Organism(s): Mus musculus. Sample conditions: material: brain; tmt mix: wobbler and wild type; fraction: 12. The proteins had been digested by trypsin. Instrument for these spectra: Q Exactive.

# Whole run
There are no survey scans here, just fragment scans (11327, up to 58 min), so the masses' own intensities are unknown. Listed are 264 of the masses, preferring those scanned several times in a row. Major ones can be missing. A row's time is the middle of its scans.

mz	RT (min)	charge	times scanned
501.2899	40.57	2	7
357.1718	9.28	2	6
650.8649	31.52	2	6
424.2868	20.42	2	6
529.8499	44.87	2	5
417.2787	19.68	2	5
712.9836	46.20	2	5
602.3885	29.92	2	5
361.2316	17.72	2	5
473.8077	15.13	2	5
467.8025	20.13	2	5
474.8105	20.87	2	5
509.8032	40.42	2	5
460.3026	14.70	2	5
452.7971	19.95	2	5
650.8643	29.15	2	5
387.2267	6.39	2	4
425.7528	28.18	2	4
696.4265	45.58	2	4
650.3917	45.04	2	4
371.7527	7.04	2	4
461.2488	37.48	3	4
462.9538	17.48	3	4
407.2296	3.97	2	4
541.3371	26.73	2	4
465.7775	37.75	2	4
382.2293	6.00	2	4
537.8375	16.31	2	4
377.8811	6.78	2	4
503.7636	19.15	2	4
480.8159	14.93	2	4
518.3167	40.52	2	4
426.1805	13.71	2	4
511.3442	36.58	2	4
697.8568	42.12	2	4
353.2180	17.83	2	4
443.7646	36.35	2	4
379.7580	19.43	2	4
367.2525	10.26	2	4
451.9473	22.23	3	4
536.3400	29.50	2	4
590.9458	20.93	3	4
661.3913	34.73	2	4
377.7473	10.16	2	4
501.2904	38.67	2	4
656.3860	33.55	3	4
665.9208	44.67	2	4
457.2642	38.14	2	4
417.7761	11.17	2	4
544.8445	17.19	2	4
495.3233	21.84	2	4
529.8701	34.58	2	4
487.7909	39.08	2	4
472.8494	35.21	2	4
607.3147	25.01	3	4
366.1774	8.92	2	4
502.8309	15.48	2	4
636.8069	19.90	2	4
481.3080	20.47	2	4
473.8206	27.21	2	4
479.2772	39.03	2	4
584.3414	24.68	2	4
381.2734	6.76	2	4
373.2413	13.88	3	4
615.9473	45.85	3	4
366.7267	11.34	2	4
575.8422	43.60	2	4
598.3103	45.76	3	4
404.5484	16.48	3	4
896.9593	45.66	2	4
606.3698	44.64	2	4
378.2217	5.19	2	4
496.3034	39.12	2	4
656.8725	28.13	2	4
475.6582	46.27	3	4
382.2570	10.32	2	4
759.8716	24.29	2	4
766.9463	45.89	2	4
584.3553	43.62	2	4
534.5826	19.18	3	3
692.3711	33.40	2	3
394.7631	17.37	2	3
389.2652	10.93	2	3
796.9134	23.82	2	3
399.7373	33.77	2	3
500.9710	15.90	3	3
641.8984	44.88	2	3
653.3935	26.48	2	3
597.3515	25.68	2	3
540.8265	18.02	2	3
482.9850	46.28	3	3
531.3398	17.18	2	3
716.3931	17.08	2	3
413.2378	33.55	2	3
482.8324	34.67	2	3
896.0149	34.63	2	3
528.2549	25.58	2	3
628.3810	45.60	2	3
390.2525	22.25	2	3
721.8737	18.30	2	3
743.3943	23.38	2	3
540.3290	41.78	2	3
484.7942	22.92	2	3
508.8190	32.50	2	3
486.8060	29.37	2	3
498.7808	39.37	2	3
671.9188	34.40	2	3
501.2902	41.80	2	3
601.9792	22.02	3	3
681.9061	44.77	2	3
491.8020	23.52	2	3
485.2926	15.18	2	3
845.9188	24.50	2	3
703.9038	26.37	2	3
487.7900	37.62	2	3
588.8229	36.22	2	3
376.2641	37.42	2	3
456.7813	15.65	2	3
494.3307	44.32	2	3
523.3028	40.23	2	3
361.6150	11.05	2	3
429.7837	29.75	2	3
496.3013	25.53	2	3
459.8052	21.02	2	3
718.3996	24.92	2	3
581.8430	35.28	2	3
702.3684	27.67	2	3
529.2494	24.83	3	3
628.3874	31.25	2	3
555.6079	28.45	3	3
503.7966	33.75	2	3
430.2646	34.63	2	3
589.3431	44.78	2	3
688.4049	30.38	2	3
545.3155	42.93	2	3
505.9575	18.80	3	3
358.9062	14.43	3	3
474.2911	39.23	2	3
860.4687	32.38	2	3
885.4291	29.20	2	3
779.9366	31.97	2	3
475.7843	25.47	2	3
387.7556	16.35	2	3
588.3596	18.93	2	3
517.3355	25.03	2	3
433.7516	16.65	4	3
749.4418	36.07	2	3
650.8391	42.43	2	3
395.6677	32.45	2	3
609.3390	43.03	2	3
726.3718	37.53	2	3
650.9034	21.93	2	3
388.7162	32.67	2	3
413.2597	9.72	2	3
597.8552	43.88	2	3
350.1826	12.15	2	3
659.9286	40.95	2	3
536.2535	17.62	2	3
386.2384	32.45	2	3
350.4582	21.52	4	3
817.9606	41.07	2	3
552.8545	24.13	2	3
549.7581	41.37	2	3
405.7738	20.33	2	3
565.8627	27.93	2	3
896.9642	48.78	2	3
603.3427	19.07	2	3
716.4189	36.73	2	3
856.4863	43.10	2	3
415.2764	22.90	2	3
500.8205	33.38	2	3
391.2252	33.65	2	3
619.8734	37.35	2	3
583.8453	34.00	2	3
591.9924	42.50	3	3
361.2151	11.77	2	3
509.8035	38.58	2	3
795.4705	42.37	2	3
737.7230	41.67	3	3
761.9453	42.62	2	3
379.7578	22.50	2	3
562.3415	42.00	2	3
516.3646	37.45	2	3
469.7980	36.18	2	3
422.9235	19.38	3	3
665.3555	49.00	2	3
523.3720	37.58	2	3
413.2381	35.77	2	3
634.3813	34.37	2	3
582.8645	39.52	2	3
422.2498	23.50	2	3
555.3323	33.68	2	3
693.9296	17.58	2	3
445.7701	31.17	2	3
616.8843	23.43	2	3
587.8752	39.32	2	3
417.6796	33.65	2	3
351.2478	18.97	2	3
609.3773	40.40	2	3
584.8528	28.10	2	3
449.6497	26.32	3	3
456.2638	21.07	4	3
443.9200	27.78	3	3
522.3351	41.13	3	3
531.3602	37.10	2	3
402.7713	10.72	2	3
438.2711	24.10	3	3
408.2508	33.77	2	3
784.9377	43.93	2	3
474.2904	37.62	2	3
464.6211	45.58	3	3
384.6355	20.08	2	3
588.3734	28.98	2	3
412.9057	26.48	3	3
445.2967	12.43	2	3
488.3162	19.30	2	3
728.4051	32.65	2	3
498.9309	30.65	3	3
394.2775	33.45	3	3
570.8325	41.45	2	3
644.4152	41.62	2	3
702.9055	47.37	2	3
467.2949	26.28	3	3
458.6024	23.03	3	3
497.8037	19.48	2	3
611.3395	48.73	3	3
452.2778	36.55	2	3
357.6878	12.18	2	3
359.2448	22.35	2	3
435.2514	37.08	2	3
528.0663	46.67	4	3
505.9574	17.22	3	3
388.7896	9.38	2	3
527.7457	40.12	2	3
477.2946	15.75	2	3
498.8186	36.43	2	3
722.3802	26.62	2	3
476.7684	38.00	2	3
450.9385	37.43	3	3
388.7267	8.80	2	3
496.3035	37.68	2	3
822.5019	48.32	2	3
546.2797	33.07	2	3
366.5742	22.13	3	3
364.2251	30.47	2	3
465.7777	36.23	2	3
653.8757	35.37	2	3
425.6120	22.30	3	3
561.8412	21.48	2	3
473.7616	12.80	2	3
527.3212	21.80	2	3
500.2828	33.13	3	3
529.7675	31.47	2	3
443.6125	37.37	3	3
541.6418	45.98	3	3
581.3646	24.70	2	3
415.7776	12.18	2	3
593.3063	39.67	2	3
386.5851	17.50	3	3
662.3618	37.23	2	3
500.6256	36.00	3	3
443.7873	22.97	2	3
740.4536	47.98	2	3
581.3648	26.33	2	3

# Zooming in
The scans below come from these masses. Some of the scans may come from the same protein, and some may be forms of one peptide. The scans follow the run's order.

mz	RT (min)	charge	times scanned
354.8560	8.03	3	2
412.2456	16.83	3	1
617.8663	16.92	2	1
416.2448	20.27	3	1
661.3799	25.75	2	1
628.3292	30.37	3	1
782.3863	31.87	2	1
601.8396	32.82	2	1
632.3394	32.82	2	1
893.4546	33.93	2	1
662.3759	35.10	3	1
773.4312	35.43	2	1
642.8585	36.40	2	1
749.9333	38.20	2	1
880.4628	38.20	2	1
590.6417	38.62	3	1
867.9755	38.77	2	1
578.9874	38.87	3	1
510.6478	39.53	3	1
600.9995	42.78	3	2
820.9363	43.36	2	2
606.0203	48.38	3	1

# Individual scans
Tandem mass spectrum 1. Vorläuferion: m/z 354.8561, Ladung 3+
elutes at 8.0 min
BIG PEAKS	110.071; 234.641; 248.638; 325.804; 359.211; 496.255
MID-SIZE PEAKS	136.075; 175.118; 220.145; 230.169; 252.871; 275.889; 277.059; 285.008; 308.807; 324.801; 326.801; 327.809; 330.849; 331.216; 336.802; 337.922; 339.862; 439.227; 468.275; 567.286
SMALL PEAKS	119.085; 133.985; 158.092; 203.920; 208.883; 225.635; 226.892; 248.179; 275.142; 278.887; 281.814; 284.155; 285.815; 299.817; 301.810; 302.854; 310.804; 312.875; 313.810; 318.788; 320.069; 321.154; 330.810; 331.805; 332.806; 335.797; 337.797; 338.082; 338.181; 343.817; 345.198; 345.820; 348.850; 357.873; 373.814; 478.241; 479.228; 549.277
Ions assigned: 110.071 = imm(H), 136.075 = imm(Y), 158.092 = y1-17, 175.118 = y1, 230.169 = tag ion, 248.638 = b2^2, 275.142 = y5-18^2, 284.155 = b3^2, 321.154 = y2-17, 331.216 = a1, 338.181 = y2, 348.850 = precursor-18^3, 359.211 = b1, 439.227 = y3, 468.275 = a2, 478.241 = y4-18, 549.277 = y5-18, 567.286 = y5
Candidate: [TMT6plex]-EHAGTYR (confidence 99%)

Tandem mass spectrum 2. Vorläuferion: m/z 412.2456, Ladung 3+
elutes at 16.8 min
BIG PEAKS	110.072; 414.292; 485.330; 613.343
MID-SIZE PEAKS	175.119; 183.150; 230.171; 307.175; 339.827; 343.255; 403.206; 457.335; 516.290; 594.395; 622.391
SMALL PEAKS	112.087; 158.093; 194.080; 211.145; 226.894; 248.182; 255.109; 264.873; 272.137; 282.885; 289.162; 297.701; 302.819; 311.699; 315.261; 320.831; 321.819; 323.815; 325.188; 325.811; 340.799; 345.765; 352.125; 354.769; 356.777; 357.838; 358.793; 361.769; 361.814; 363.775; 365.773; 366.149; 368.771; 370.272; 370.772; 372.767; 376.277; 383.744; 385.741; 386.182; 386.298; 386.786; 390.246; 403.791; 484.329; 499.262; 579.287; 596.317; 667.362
Ions assigned: 110.072 = imm(H), 112.087 = imm(R-17), 158.093 = y1-17, 175.119 = y1, 183.150 = internal PL-28, 211.145 = internal PL, 230.171 = tag ion, 272.137 = y2-17, 289.162 = y2, 307.175 = y5^2, 311.699 = b4^2, 315.261 = a1, 325.188 = internal PLN, 343.255 = b1, 386.182 = y3-17, 386.298 = a2, 403.206 = y3, 414.292 = b2, 457.335 = a3, 485.330 = b3, 499.262 = y4-17, 516.290 = y4, 594.395 = a4, 596.317 = y5-17, 613.343 = y5, 622.391 = b4
Candidate: [TMT6plex]-LAAHPLNNR (confidence 99%)

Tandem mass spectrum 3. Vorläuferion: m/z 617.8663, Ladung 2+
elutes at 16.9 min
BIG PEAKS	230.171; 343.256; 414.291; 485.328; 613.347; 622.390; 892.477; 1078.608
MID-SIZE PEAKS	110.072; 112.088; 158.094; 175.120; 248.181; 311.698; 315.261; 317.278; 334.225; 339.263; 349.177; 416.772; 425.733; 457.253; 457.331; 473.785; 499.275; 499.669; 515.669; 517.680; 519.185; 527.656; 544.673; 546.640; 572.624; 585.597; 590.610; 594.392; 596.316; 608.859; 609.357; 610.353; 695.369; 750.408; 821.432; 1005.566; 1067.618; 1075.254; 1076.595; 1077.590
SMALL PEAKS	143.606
Same neutral mass as scan 2, in a different charge state and at about the same time. Recurring here: that scan's b1, b2, b3, b4, b4^2, y1 and y5.
Ions assigned: 110.072 = imm(H), 112.088 = imm(R-17), 158.094 = y1-17, 175.120 = y1, 230.171 = tag ion, 311.698 = b4^2, 315.261 = a1, 343.256 = b1, 414.291 = b2, 416.772 = b6^2, 457.331 = a3, 473.785 = b7^2, 485.328 = b3, 594.392 = a4, 596.316 = y5-17, 608.859 = precursor-18^2, 609.357 = precursor-17^2, 613.347 = y5, 622.390 = b4, 750.408 = y6, 821.432 = y7, 892.477 = y8
Candidate: [TMT6plex]-LAAHPLNNR (confidence 99%)

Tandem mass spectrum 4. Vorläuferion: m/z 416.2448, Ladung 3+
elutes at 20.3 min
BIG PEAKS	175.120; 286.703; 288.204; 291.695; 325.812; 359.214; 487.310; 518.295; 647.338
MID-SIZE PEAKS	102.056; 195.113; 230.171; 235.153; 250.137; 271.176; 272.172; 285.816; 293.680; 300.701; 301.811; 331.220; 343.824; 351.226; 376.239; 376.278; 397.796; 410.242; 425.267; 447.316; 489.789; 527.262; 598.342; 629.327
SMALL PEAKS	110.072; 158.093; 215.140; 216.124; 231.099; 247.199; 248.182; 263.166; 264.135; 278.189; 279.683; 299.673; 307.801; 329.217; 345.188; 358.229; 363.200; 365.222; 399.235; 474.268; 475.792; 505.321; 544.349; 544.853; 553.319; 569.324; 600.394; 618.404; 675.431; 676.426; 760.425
Ions assigned: 102.056 = a1, 158.093 = y1-17, 175.120 = y1, 230.171 = tag ion, 231.099 = internal ET, 235.153 = b2-18^2, 271.176 = y2-17, 288.204 = y2, 291.695 = b3-18^2, 300.701 = b3^2, 365.222 = b4^2, 399.235 = y3-18, 410.242 = precursor-18^3, 487.310 = b2, 518.295 = y4, 600.394 = b3, 629.327 = y5-18, 647.338 = y5, 760.425 = y6
Candidate: EK[TMT6plex]IETELR (confidence 95%)

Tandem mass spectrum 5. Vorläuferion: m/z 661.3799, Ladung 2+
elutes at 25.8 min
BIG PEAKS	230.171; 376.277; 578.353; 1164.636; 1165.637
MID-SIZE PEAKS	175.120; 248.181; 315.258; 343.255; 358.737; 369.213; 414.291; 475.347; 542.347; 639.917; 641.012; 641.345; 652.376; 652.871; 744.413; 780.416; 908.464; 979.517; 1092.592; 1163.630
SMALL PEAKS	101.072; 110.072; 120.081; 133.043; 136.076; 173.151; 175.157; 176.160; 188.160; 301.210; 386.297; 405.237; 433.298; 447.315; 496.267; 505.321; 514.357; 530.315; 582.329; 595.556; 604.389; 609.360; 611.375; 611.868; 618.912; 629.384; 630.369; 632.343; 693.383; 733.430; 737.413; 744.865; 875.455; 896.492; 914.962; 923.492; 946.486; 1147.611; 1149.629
Ions assigned: 101.072 = imm(Q), 230.171 = tag ion, 315.258 = a1, 343.255 = b1, 376.277 = y1, 386.297 = a2, 414.291 = b2, 447.315 = y2, 514.357 = a3, 542.347 = b3, 578.353 = y3, 611.375 = b4-18, 629.384 = b4, 652.376 = precursor-18^2, 652.871 = precursor-17^2, 693.383 = y4, 744.413 = b5, 780.416 = y5, 875.455 = b6, 908.464 = y6, 946.486 = b7, 979.517 = y7
Candidate: [TMT6plex]-LAQSDMAK[TMT6plex] (confidence 99%)

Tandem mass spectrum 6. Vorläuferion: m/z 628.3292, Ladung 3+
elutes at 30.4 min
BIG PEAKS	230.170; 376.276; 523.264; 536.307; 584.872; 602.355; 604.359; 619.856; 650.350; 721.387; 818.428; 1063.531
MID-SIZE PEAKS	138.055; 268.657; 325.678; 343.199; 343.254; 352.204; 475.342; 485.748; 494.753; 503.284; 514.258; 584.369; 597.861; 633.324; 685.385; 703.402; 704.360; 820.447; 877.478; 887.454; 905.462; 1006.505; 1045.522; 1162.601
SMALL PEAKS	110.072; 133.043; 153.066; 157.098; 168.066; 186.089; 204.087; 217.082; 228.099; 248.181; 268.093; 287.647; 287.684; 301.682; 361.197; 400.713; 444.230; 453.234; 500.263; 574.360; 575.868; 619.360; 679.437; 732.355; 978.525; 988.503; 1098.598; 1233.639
Ions assigned: 133.043 = imm(C(cam)), 157.098 = internal GV, 186.089 = internal AN, 217.082 = internal TD, 230.170 = tag ion, 268.657 = y2^2, 325.678 = y3^2, 343.254 = b1, 361.197 = y4^2, 376.276 = y1, 503.284 = b2, 536.307 = y2, 574.360 = a3, 602.355 = b3, 633.324 = y3-17, 650.350 = y3, 685.385 = b4-18, 703.402 = b4, 704.360 = y4-17, 721.387 = y4, 818.428 = b5, 877.478 = y6, 887.454 = b6-18, 905.462 = b6, 978.525 = y7, 988.503 = b7-18, 1006.505 = b7, 1045.522 = b8-18, 1063.531 = b8, 1162.601 = b9, 1233.639 = b10
Candidate: [TMT6plex]-IC[Carbamidomethyl]VTDSTGVANC[Carbamidomethyl]K[TMT6plex] (confidence 99%)

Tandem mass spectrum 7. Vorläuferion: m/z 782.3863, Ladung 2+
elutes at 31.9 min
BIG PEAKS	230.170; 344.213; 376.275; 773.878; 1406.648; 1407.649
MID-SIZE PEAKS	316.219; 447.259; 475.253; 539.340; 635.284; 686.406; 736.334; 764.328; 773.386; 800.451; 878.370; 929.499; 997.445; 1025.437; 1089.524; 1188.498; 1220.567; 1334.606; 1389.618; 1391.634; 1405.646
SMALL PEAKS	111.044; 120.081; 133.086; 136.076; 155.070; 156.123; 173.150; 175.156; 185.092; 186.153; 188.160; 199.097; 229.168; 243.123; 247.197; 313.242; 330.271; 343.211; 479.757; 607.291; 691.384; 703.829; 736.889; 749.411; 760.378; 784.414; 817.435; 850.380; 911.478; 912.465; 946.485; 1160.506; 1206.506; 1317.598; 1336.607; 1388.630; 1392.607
Ions assigned: 120.081 = imm(F), 136.076 = imm(Y), 230.170 = tag ion, 316.219 = a1, 344.213 = b1, 376.275 = y1, 447.259 = a2, 475.253 = b2, 539.340 = y2, 607.291 = a3, 635.284 = b3, 686.406 = y3, 736.334 = a4, 764.328 = b4, 773.386 = precursor-18^2, 773.878 = precursor-17^2, 800.451 = y4, 850.380 = a5, 878.370 = b5, 911.478 = y5-18, 912.465 = y5-17, 929.499 = y5, 997.445 = a6, 1025.437 = b6, 1089.524 = y6, 1160.506 = a7, 1188.498 = b7, 1220.567 = y7
Candidate: [TMT6plex]-NMC[Carbamidomethyl]ENFYK[TMT6plex] (confidence 99%)

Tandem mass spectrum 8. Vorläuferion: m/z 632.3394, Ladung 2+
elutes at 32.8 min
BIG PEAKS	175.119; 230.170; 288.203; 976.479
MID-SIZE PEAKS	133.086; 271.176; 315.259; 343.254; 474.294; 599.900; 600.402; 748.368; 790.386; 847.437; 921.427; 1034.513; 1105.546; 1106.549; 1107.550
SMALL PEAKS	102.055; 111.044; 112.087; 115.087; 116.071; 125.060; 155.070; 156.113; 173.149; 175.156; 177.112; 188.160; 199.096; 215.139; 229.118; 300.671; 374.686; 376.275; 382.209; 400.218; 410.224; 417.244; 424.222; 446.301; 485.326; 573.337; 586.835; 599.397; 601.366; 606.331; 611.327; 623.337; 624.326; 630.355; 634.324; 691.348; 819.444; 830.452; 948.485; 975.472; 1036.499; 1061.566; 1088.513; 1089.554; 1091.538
Ions assigned: 102.055 = imm(E), 112.087 = imm(R-17), 175.119 = y1, 229.118 = internal VE, 230.170 = tag ion, 271.176 = y2-17, 288.203 = y2, 315.259 = a1, 343.254 = b1, 400.218 = y3-17, 417.244 = y3, 446.301 = a2, 474.294 = b2, 573.337 = y5, 606.331 = a3, 623.337 = precursor-18^2, 630.355 = y6, 634.324 = b3, 691.348 = b4, 748.368 = b5, 790.386 = y7, 819.444 = a6, 847.437 = b6, 921.427 = y8, 948.485 = a7, 976.479 = b7, 1061.566 = a8, 1089.554 = b8
Candidate: [TMT6plex]-LMC[Carbamidomethyl]GGVEIR (confidence 99%)

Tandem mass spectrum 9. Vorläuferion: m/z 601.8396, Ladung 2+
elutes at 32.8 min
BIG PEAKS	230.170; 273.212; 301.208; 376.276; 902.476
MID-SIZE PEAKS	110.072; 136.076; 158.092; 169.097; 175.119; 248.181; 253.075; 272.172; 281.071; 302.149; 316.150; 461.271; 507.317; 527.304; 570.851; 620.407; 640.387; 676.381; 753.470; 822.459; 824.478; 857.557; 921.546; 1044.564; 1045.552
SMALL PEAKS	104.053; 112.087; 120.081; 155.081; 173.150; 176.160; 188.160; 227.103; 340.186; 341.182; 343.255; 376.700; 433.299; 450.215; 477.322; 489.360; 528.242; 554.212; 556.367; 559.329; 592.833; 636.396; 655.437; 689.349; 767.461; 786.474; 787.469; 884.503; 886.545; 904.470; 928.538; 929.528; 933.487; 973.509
Ions assigned: 104.053 = imm(M), 112.087 = imm(R-17), 158.092 = y1-17, 175.119 = y1, 230.170 = tag ion, 273.212 = a1, 301.208 = b1, 302.149 = y3-17, 340.186 = internal PEI, 450.215 = y4, 527.304 = b3, 592.833 = precursor-18^2, 640.387 = b4, 676.381 = y6, 753.470 = b5, 884.503 = b6, 902.476 = y8
Candidate: [TMT6plex]-APEILMGSR (confidence 99%)

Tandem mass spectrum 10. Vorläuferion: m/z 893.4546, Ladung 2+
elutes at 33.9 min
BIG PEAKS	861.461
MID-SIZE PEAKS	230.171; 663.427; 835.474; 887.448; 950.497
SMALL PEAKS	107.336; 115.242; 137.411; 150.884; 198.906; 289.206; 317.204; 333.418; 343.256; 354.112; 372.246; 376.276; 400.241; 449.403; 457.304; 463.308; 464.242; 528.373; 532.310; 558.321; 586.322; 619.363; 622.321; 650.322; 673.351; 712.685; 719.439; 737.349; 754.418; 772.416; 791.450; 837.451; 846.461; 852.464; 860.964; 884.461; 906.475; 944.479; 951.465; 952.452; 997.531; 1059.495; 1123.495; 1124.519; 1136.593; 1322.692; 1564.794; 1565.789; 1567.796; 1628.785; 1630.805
Ions assigned: 230.171 = tag ion, 289.206 = a1, 317.204 = b1, 376.276 = y1, 400.241 = b2-64, 463.308 = y2, 464.242 = b2, 586.322 = b3-64, 622.321 = a3, 650.322 = b3, 663.427 = y4, 673.351 = b4-64, 737.349 = b4, 772.416 = b5-64, 835.474 = y6, 861.461 = precursor-64^2, 884.461 = precursor-18^2, 887.448 = b6-64, 950.497 = y7, 1059.495 = b8-64, 1123.495 = b8, 1136.593 = y9, 1322.692 = y10
Candidate: [TMT6plex]-SM[Oxidation]WSVN[Deamidated]GDSISK[TMT6plex] (confidence 99%)

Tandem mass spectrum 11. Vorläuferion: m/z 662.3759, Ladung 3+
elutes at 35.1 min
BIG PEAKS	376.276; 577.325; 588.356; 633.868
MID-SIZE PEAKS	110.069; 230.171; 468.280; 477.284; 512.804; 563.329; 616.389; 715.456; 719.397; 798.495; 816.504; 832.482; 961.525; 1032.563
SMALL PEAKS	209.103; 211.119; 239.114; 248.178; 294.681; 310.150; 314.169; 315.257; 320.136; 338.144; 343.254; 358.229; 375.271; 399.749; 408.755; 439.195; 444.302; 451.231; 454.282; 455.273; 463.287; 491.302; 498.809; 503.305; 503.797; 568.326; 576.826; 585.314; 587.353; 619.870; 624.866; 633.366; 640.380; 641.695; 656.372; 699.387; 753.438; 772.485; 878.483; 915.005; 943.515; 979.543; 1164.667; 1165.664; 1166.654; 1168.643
Ions assigned: 110.069 = imm(H), 209.103 = internal HA, 211.119 = internal TH-28, 230.171 = tag ion, 239.114 = internal TH, 294.681 = y3^2, 310.150 = internal THA, 314.169 = internal AEL, 320.136 = internal HAE-18, 338.144 = internal HAE, 376.276 = y1, 439.195 = internal THAE, 451.231 = internal HAEL, 468.280 = b7-18^2, 477.284 = b7^2, 491.302 = y2, 503.305 = b3, 503.797 = b8-18^2, 512.804 = b8^2, 568.326 = b9-18^2, 577.325 = b9^2, 585.314 = y8^2, 588.356 = y3, 616.389 = b4, 624.866 = b10-18^2, 633.868 = b10^2, 656.372 = precursor-18^3, 699.387 = b11^2, 715.456 = b5, 719.397 = y4, 798.495 = b6-18, 816.504 = b6, 832.482 = y5, 943.515 = y6-18, 961.525 = y6, 1032.563 = y7
Candidate: [TMT6plex]-SSVLVTHAELMPDK[TMT6plex] (confidence 99%)

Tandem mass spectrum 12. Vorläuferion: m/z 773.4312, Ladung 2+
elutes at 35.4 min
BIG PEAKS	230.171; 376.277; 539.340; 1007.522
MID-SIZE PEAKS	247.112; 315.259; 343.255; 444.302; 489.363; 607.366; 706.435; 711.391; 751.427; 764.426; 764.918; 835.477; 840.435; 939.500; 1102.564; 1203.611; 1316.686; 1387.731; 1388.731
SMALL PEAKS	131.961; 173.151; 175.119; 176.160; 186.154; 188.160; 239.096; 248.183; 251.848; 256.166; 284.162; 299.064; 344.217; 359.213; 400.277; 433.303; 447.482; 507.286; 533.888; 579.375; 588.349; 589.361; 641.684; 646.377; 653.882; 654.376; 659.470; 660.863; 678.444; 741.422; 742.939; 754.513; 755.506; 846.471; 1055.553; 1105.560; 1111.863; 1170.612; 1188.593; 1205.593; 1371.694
Ions assigned: 230.171 = tag ion, 315.259 = a1, 343.255 = b1, 376.277 = y1, 444.302 = b2, 539.340 = y2, 579.375 = a3, 589.361 = b3-18, 607.366 = b3, 678.444 = a4, 706.435 = b4, 711.391 = y4, 764.426 = precursor-18^2, 764.918 = precursor-17^2, 835.477 = b5, 840.435 = y5, 939.500 = y6, 1007.522 = b7, 1102.564 = y7, 1203.611 = y8
Candidate: [TMT6plex]-LTYVEGDYK[TMT6plex] (confidence 99%)

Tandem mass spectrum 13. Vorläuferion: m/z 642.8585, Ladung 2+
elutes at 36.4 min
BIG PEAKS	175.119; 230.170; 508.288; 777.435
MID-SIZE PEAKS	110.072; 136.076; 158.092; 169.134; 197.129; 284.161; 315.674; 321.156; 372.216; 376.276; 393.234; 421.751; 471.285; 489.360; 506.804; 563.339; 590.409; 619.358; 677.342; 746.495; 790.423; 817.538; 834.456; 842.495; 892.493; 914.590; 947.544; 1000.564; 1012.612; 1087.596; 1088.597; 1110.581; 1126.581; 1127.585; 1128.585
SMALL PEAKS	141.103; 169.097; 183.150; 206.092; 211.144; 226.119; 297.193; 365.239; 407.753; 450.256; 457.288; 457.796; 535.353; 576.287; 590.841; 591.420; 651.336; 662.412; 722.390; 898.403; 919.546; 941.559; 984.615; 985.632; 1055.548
Ions assigned: 136.076 = imm(Y), 158.092 = y1-17, 175.119 = y1, 230.170 = tag ion, 321.156 = y2-17, 365.239 = a1, 393.234 = b1, 450.256 = b2, 508.288 = y4, 563.339 = b3, 662.412 = b4, 722.390 = y6, 777.435 = b5, 834.456 = b6, 892.493 = y8, 919.546 = a7, 947.544 = b7
Candidate: [TMT6plex]-YGIVDGIYR (confidence 99%)

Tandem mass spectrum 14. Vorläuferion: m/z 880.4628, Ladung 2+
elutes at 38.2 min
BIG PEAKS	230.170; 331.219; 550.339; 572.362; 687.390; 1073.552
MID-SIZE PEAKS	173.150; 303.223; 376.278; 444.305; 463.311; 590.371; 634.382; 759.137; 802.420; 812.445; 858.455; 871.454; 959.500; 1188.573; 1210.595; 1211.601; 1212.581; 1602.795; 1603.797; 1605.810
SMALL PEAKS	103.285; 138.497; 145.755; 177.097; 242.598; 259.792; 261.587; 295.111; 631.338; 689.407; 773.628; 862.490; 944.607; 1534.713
Ions assigned: 230.170 = tag ion, 303.223 = a1, 331.219 = b1, 376.278 = y1, 444.305 = b2, 463.311 = y2, 550.339 = y3, 572.362 = b3, 687.390 = b4, 812.445 = y5, 871.454 = precursor-18^2, 959.500 = y6, 1073.552 = y7, 1188.573 = y8, 1210.595 = b8, 1211.601 = b8 iso1
Candidate: [TMT6plex]-TIQN[Deamidated]NFFDSSK[TMT6plex] (confidence 99%)

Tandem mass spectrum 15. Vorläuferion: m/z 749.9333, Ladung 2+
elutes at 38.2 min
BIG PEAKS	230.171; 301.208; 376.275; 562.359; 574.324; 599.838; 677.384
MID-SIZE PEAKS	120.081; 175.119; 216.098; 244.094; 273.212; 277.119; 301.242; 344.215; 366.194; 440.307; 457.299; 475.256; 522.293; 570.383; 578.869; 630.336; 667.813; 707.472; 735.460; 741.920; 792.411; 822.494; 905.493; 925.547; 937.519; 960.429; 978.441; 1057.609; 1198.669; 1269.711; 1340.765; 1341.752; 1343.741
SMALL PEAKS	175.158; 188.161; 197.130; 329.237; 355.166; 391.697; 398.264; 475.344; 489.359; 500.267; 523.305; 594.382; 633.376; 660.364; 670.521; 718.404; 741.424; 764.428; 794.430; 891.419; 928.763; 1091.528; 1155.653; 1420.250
Ions assigned: 197.130 = internal PV, 230.171 = tag ion, 273.212 = a1, 301.208 = b1, 376.275 = y1, 398.264 = b2, 522.293 = internal PPVLN[Deamidated], 562.359 = y2, 594.382 = b4, 599.838 = y8^2, 660.364 = y3-17, 677.384 = y3, 707.472 = b5, 741.424 = precursor-17^2, 741.920 = precursor-17^2 iso1, 792.411 = y4, 822.494 = b6, 905.493 = y5, 937.519 = b7, 1198.669 = y8
Candidate: [TMT6plex]-APPVLN[Deamidated]DWK[TMT6plex] (confidence 99%)

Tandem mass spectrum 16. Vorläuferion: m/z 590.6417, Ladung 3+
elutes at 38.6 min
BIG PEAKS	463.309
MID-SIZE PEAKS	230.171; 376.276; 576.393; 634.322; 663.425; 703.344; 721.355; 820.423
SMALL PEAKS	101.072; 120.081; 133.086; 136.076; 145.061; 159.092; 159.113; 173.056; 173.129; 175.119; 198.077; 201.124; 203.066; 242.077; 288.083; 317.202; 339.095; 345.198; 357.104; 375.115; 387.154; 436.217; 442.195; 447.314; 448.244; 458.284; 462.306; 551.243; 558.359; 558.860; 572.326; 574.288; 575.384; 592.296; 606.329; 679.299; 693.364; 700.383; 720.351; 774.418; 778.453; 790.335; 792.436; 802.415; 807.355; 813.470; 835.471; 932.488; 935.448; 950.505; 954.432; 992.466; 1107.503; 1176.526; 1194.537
Relative to scan 10, the neutral mass is about 15.99 Da lighter. Recurring here: scan 10's b1, y1, y2, y4, y6 and y7. Moved by the same mass: that scan's b2 to 448.244, b3 to 634.322, b4 to 721.355, b8 to 1107.503.
Ions assigned: 145.061 = internal N[Deamidated]G-28, 159.092 = imm(W), 173.056 = internal N[Deamidated]G, 173.129 = internal SI-28, 201.124 = internal SI, 203.066 = internal DS, 230.171 = tag ion, 288.083 = internal N[Deamidated]GD, 317.202 = b1, 375.115 = internal N[Deamidated]GDS, 376.276 = y1, 387.154 = internal VN[Deamidated]GD, 448.244 = b2, 463.309 = y2, 576.393 = y3, 606.329 = a3, 634.322 = b3, 663.425 = y4, 693.364 = a4, 703.344 = b4-18, 721.355 = b4, 778.453 = y5, 802.415 = b5-18, 820.423 = b5, 835.471 = y6, 932.488 = y7-18, 935.448 = b6, 950.505 = y7, 992.466 = b7, 1107.503 = b8, 1176.526 = b9-18, 1194.537 = b9
Candidate: [TMT6plex]-SMWSVN[Deamidated]GDSISK[TMT6plex] (confidence 99%)

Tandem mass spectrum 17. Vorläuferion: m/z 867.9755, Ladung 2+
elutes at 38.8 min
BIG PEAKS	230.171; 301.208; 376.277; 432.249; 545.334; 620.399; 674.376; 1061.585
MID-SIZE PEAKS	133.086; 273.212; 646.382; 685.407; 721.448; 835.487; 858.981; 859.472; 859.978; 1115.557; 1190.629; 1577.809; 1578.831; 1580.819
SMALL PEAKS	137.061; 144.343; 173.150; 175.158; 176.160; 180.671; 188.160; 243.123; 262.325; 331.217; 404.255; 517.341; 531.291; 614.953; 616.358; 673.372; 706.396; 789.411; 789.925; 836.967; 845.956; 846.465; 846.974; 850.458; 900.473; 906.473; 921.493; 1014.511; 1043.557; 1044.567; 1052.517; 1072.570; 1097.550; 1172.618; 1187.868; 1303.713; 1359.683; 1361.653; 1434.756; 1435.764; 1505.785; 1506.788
Ions assigned: 230.171 = tag ion, 273.212 = a1, 301.208 = b1, 376.277 = y1, 404.255 = a2, 432.249 = b2, 517.341 = a3, 531.291 = y7^2, 545.334 = b3, 620.399 = y3, 646.382 = a4, 674.376 = b4, 721.448 = y4, 835.487 = y5, 858.981 = precursor-18^2, 859.472 = precursor-17^2, 859.978 = precursor-17^2 iso1, 900.473 = b6, 1014.511 = b7, 1044.567 = y7-17, 1061.585 = y7, 1097.550 = b8-18, 1115.557 = b8, 1172.618 = y8-18, 1190.629 = y8, 1303.713 = y9, 1359.683 = b10, 1434.756 = y10, 1435.764 = y10 iso1
Candidate: [TMT6plex]-AMLEPENTPFK[TMT6plex] (confidence 99%)

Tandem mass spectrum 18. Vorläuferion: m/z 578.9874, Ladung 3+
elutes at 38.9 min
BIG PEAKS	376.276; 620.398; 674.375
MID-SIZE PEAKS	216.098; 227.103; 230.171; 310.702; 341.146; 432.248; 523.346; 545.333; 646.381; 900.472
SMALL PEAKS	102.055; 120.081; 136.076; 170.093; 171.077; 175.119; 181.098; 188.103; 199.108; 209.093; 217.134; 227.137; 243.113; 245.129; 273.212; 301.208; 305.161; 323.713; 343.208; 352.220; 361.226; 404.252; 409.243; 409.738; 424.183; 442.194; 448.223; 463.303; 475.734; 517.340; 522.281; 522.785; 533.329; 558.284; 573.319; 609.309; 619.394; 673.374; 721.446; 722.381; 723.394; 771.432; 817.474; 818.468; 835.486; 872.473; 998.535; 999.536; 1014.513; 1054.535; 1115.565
Same neutral mass as scan 17, at another charge and at about the same time. Shared peaks include that scan's b4, b6, b7, b8, y1, y3, y4 and y5.
Ions assigned: 102.055 = imm(E), 120.081 = imm(F), 181.098 = internal TP-18, 188.103 = internal NT-28, 199.108 = internal TP, 209.093 = internal EP-18, 216.098 = internal NT, 217.134 = internal PF-28, 227.103 = internal EP, 230.171 = tag ion, 245.129 = internal PF, 273.212 = a1, 301.208 = b1, 310.702 = y3^2, 341.146 = internal PEN, 352.220 = y4-18^2, 361.226 = y4^2, 376.276 = y1, 404.252 = a2, 409.243 = y5-18^2, 409.738 = y5-17^2, 432.248 = b2, 442.194 = internal PENT, 517.340 = a3, 522.785 = y7-17^2, 523.346 = y2, 545.333 = b3, 573.319 = precursor-17^3, 620.398 = y3, 646.381 = a4, 674.375 = b4, 721.446 = y4, 771.432 = b5, 817.474 = y5-18, 818.468 = y5-17, 835.486 = y5, 872.473 = a6, 900.472 = b6, 1014.513 = b7, 1115.565 = b8
Candidate: [TMT6plex]-AMLEPENTPFK[TMT6plex] (confidence 99%)

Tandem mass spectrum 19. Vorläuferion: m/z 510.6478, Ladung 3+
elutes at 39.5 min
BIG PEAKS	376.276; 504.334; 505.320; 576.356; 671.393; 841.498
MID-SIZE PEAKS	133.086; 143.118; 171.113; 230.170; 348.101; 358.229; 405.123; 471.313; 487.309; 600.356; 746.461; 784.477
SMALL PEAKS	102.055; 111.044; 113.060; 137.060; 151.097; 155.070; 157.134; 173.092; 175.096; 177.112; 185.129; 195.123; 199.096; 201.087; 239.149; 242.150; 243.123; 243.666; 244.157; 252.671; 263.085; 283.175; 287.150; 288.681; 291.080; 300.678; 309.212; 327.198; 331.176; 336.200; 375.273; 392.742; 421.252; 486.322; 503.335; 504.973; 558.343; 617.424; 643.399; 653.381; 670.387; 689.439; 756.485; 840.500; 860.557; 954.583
Ions assigned: 102.055 = imm(E), 143.118 = internal LG-28, 157.134 = internal AL-28, 171.113 = internal LG, 173.092 = internal EA-28, 185.129 = internal AL, 201.087 = internal EA, 230.170 = tag ion, 242.150 = internal ALG, 244.157 = y2-18^2, 288.681 = y3^2, 358.229 = b1, 376.276 = y1, 471.313 = b2, 487.309 = y2-18, 504.973 = precursor-17^3, 505.320 = y2, 558.343 = y3-18, 576.356 = y3, 600.356 = b3, 643.399 = a4, 653.381 = b4-18, 671.393 = b4, 689.439 = y4, 746.461 = y5, 756.485 = a5, 784.477 = b5, 841.498 = b6, 954.583 = b7
Candidate: [TMT6plex]-QLEALGLAEK[TMT6plex] (confidence 99%)

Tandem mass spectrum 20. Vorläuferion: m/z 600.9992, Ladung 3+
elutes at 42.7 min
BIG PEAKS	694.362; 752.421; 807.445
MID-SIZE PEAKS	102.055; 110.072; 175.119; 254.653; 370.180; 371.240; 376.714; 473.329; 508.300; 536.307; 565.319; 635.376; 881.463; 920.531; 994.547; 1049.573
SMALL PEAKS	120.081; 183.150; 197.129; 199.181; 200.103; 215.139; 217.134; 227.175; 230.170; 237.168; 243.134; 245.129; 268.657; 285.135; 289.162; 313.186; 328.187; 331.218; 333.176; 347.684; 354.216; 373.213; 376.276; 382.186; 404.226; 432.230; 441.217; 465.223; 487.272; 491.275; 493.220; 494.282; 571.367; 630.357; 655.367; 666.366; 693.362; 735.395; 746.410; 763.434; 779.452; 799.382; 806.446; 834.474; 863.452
Ions assigned: 102.055 = imm(E), 110.072 = imm(H), 120.081 = imm(F), 175.119 = y1, 197.129 = internal PV, 199.181 = internal IL-28, 215.139 = internal EI-28, 217.134 = internal PF-28, 227.175 = internal IL, 230.170 = tag ion, 243.134 = internal EI, 245.129 = internal PF, 254.653 = y4^2, 285.135 = internal FH, 328.187 = y5^2, 331.218 = b1, 354.216 = y3-17, 371.240 = y3, 376.714 = y6^2, 382.186 = internal PFH, 432.230 = y7-18^2, 491.275 = y4-17, 494.282 = b2, 508.300 = y4, 565.319 = b3, 655.367 = y5, 666.366 = a4, 694.362 = b4, 735.395 = y6-17, 752.421 = y6, 779.452 = a5, 807.445 = b5, 863.452 = y7-18, 881.463 = y7, 920.531 = b6, 994.547 = y8, 1049.573 = b7
Candidate: [TMT6plex]-TYAEILEPFHPVR (confidence 99%)

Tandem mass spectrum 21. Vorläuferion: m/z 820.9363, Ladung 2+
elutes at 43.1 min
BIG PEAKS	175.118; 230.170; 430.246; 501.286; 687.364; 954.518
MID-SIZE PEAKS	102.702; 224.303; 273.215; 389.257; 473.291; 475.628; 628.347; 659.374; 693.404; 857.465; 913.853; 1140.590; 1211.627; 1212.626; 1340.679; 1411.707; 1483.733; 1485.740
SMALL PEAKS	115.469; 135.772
Ions assigned: 175.118 = y1, 230.170 = tag ion, 273.215 = a1, 430.246 = b2, 473.291 = a3, 501.286 = b3, 659.374 = a4, 687.364 = b4, 857.465 = y7, 954.518 = y8, 1140.590 = y9, 1211.627 = y10, 1212.626 = y10 iso1, 1340.679 = y11
Candidate: [TMT6plex]-AEAWPPAQISWR (confidence 99%)

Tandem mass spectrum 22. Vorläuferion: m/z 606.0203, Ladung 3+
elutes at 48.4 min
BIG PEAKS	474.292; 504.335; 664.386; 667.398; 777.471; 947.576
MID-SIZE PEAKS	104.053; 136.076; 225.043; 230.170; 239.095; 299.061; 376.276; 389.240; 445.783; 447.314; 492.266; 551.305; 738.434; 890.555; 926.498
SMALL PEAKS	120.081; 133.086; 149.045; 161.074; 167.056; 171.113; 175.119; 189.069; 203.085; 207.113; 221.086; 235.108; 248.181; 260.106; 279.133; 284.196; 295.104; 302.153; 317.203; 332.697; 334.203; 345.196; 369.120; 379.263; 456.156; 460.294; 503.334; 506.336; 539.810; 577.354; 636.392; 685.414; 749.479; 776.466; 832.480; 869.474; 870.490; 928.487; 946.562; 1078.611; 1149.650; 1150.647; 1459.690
Ions assigned: 104.053 = imm(M), 136.076 = imm(Y), 161.074 = internal GM-28, 171.113 = internal IG, 189.069 = internal GM, 203.085 = internal MA, 207.113 = internal AY-28, 230.170 = tag ion, 235.108 = internal AY, 260.106 = internal GMA, 284.196 = internal IIG, 302.153 = internal IGM, 334.203 = y4^2, 376.276 = y1, 447.314 = y2, 504.335 = y3, 551.305 = b3, 636.392 = a4, 664.386 = b4, 667.398 = y4, 738.434 = y5, 749.479 = a5, 777.471 = b5, 869.474 = y6, 890.555 = b6, 926.498 = y7, 947.576 = b7, 1078.611 = b8, 1149.650 = b9, 1150.647 = b9 iso1
Candidate: [TMT6plex]-YSALIIGMAYGAK[TMT6plex] (confidence 98%)

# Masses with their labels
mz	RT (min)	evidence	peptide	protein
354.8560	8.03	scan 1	[TMT6plex]-EHAGTYR	Icam5 (or a close relative)
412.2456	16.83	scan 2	[TMT6plex]-LAAHPLNNR	Dmxl2
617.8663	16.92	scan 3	[TMT6plex]-LAAHPLNNR	Dmxl2
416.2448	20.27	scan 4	EK[TMT6plex]IETELR	Ywhaz
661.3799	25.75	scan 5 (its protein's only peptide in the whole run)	[TMT6plex]-LAQSDMAK[TMT6plex]	Nup98 (rests on one peptide)
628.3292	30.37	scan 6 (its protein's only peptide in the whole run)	[TMT6plex]-IC[Carbamidomethyl]VTDSTGVANC[Carbamidomethyl]K[TMT6plex]	Cldn10 (rests on one peptide)
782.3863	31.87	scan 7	[TMT6plex]-NMC[Carbamidomethyl]ENFYK[TMT6plex]	Synj1
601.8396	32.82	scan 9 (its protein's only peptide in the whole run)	[TMT6plex]-APEILMGSR	Nlk (rests on one peptide)
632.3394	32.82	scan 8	[TMT6plex]-LMC[Carbamidomethyl]GGVEIR	Synj1
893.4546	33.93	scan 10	[TMT6plex]-SM[Oxidation]WSVN[Deamidated]GDSISK[TMT6plex]	Synj1
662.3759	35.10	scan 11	[TMT6plex]-SSVLVTHAELMPDK[TMT6plex]	Dmxl2
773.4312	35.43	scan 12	[TMT6plex]-LTYVEGDYK[TMT6plex]	Ttc7b
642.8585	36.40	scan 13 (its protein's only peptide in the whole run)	[TMT6plex]-YGIVDGIYR	Arhgap32 (rests on one peptide)
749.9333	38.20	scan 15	[TMT6plex]-APPVLN[Deamidated]DWK[TMT6plex]	Dmxl2
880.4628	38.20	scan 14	[TMT6plex]-TIQN[Deamidated]NFFDSSK[TMT6plex]	Synj1
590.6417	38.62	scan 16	[TMT6plex]-SMWSVN[Deamidated]GDSISK[TMT6plex]	Synj1
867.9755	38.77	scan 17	[TMT6plex]-AMLEPENTPFK[TMT6plex]	Dmxl2
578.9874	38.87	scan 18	[TMT6plex]-AMLEPENTPFK[TMT6plex]	Dmxl2
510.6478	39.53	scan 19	[TMT6plex]-QLEALGLAEK[TMT6plex]	Synj1
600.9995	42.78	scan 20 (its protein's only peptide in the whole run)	[TMT6plex]-TYAEILEPFHPVR	Ndufc2 (rests on one peptide)
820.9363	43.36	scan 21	[TMT6plex]-AEAWPPAQISWR	Icam5
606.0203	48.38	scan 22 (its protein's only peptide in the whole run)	[TMT6plex]-YSALIIGMAYGAK[TMT6plex]	Atp5me (rests on one peptide)

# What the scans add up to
- Scans 1 and 21: 2 peptides of Intercellular adhesion molecule 5 (Icam5, Q60625). These scans cover residues 544-550 and 769-780 of its 917 residues. 1 of the peptides could also come from a close relative.
- Scans 2, 3, 11, 15, 17 and 18: 4 peptides of DmX-like protein 2 (Dmxl2, Q8BPN8). These scans cover residues 153-161, 325-338, 2366-2374 and 2588-2598 of its 3032 residues.
- Scans 7, 8, 10, 14, 16 and 19: 5 peptides of Synaptojanin-1 (Synj1, Q8CHC4). These scans cover residues 182-190, 405-414, 427-438, 462-472 and 519-526 of its 1574 residues.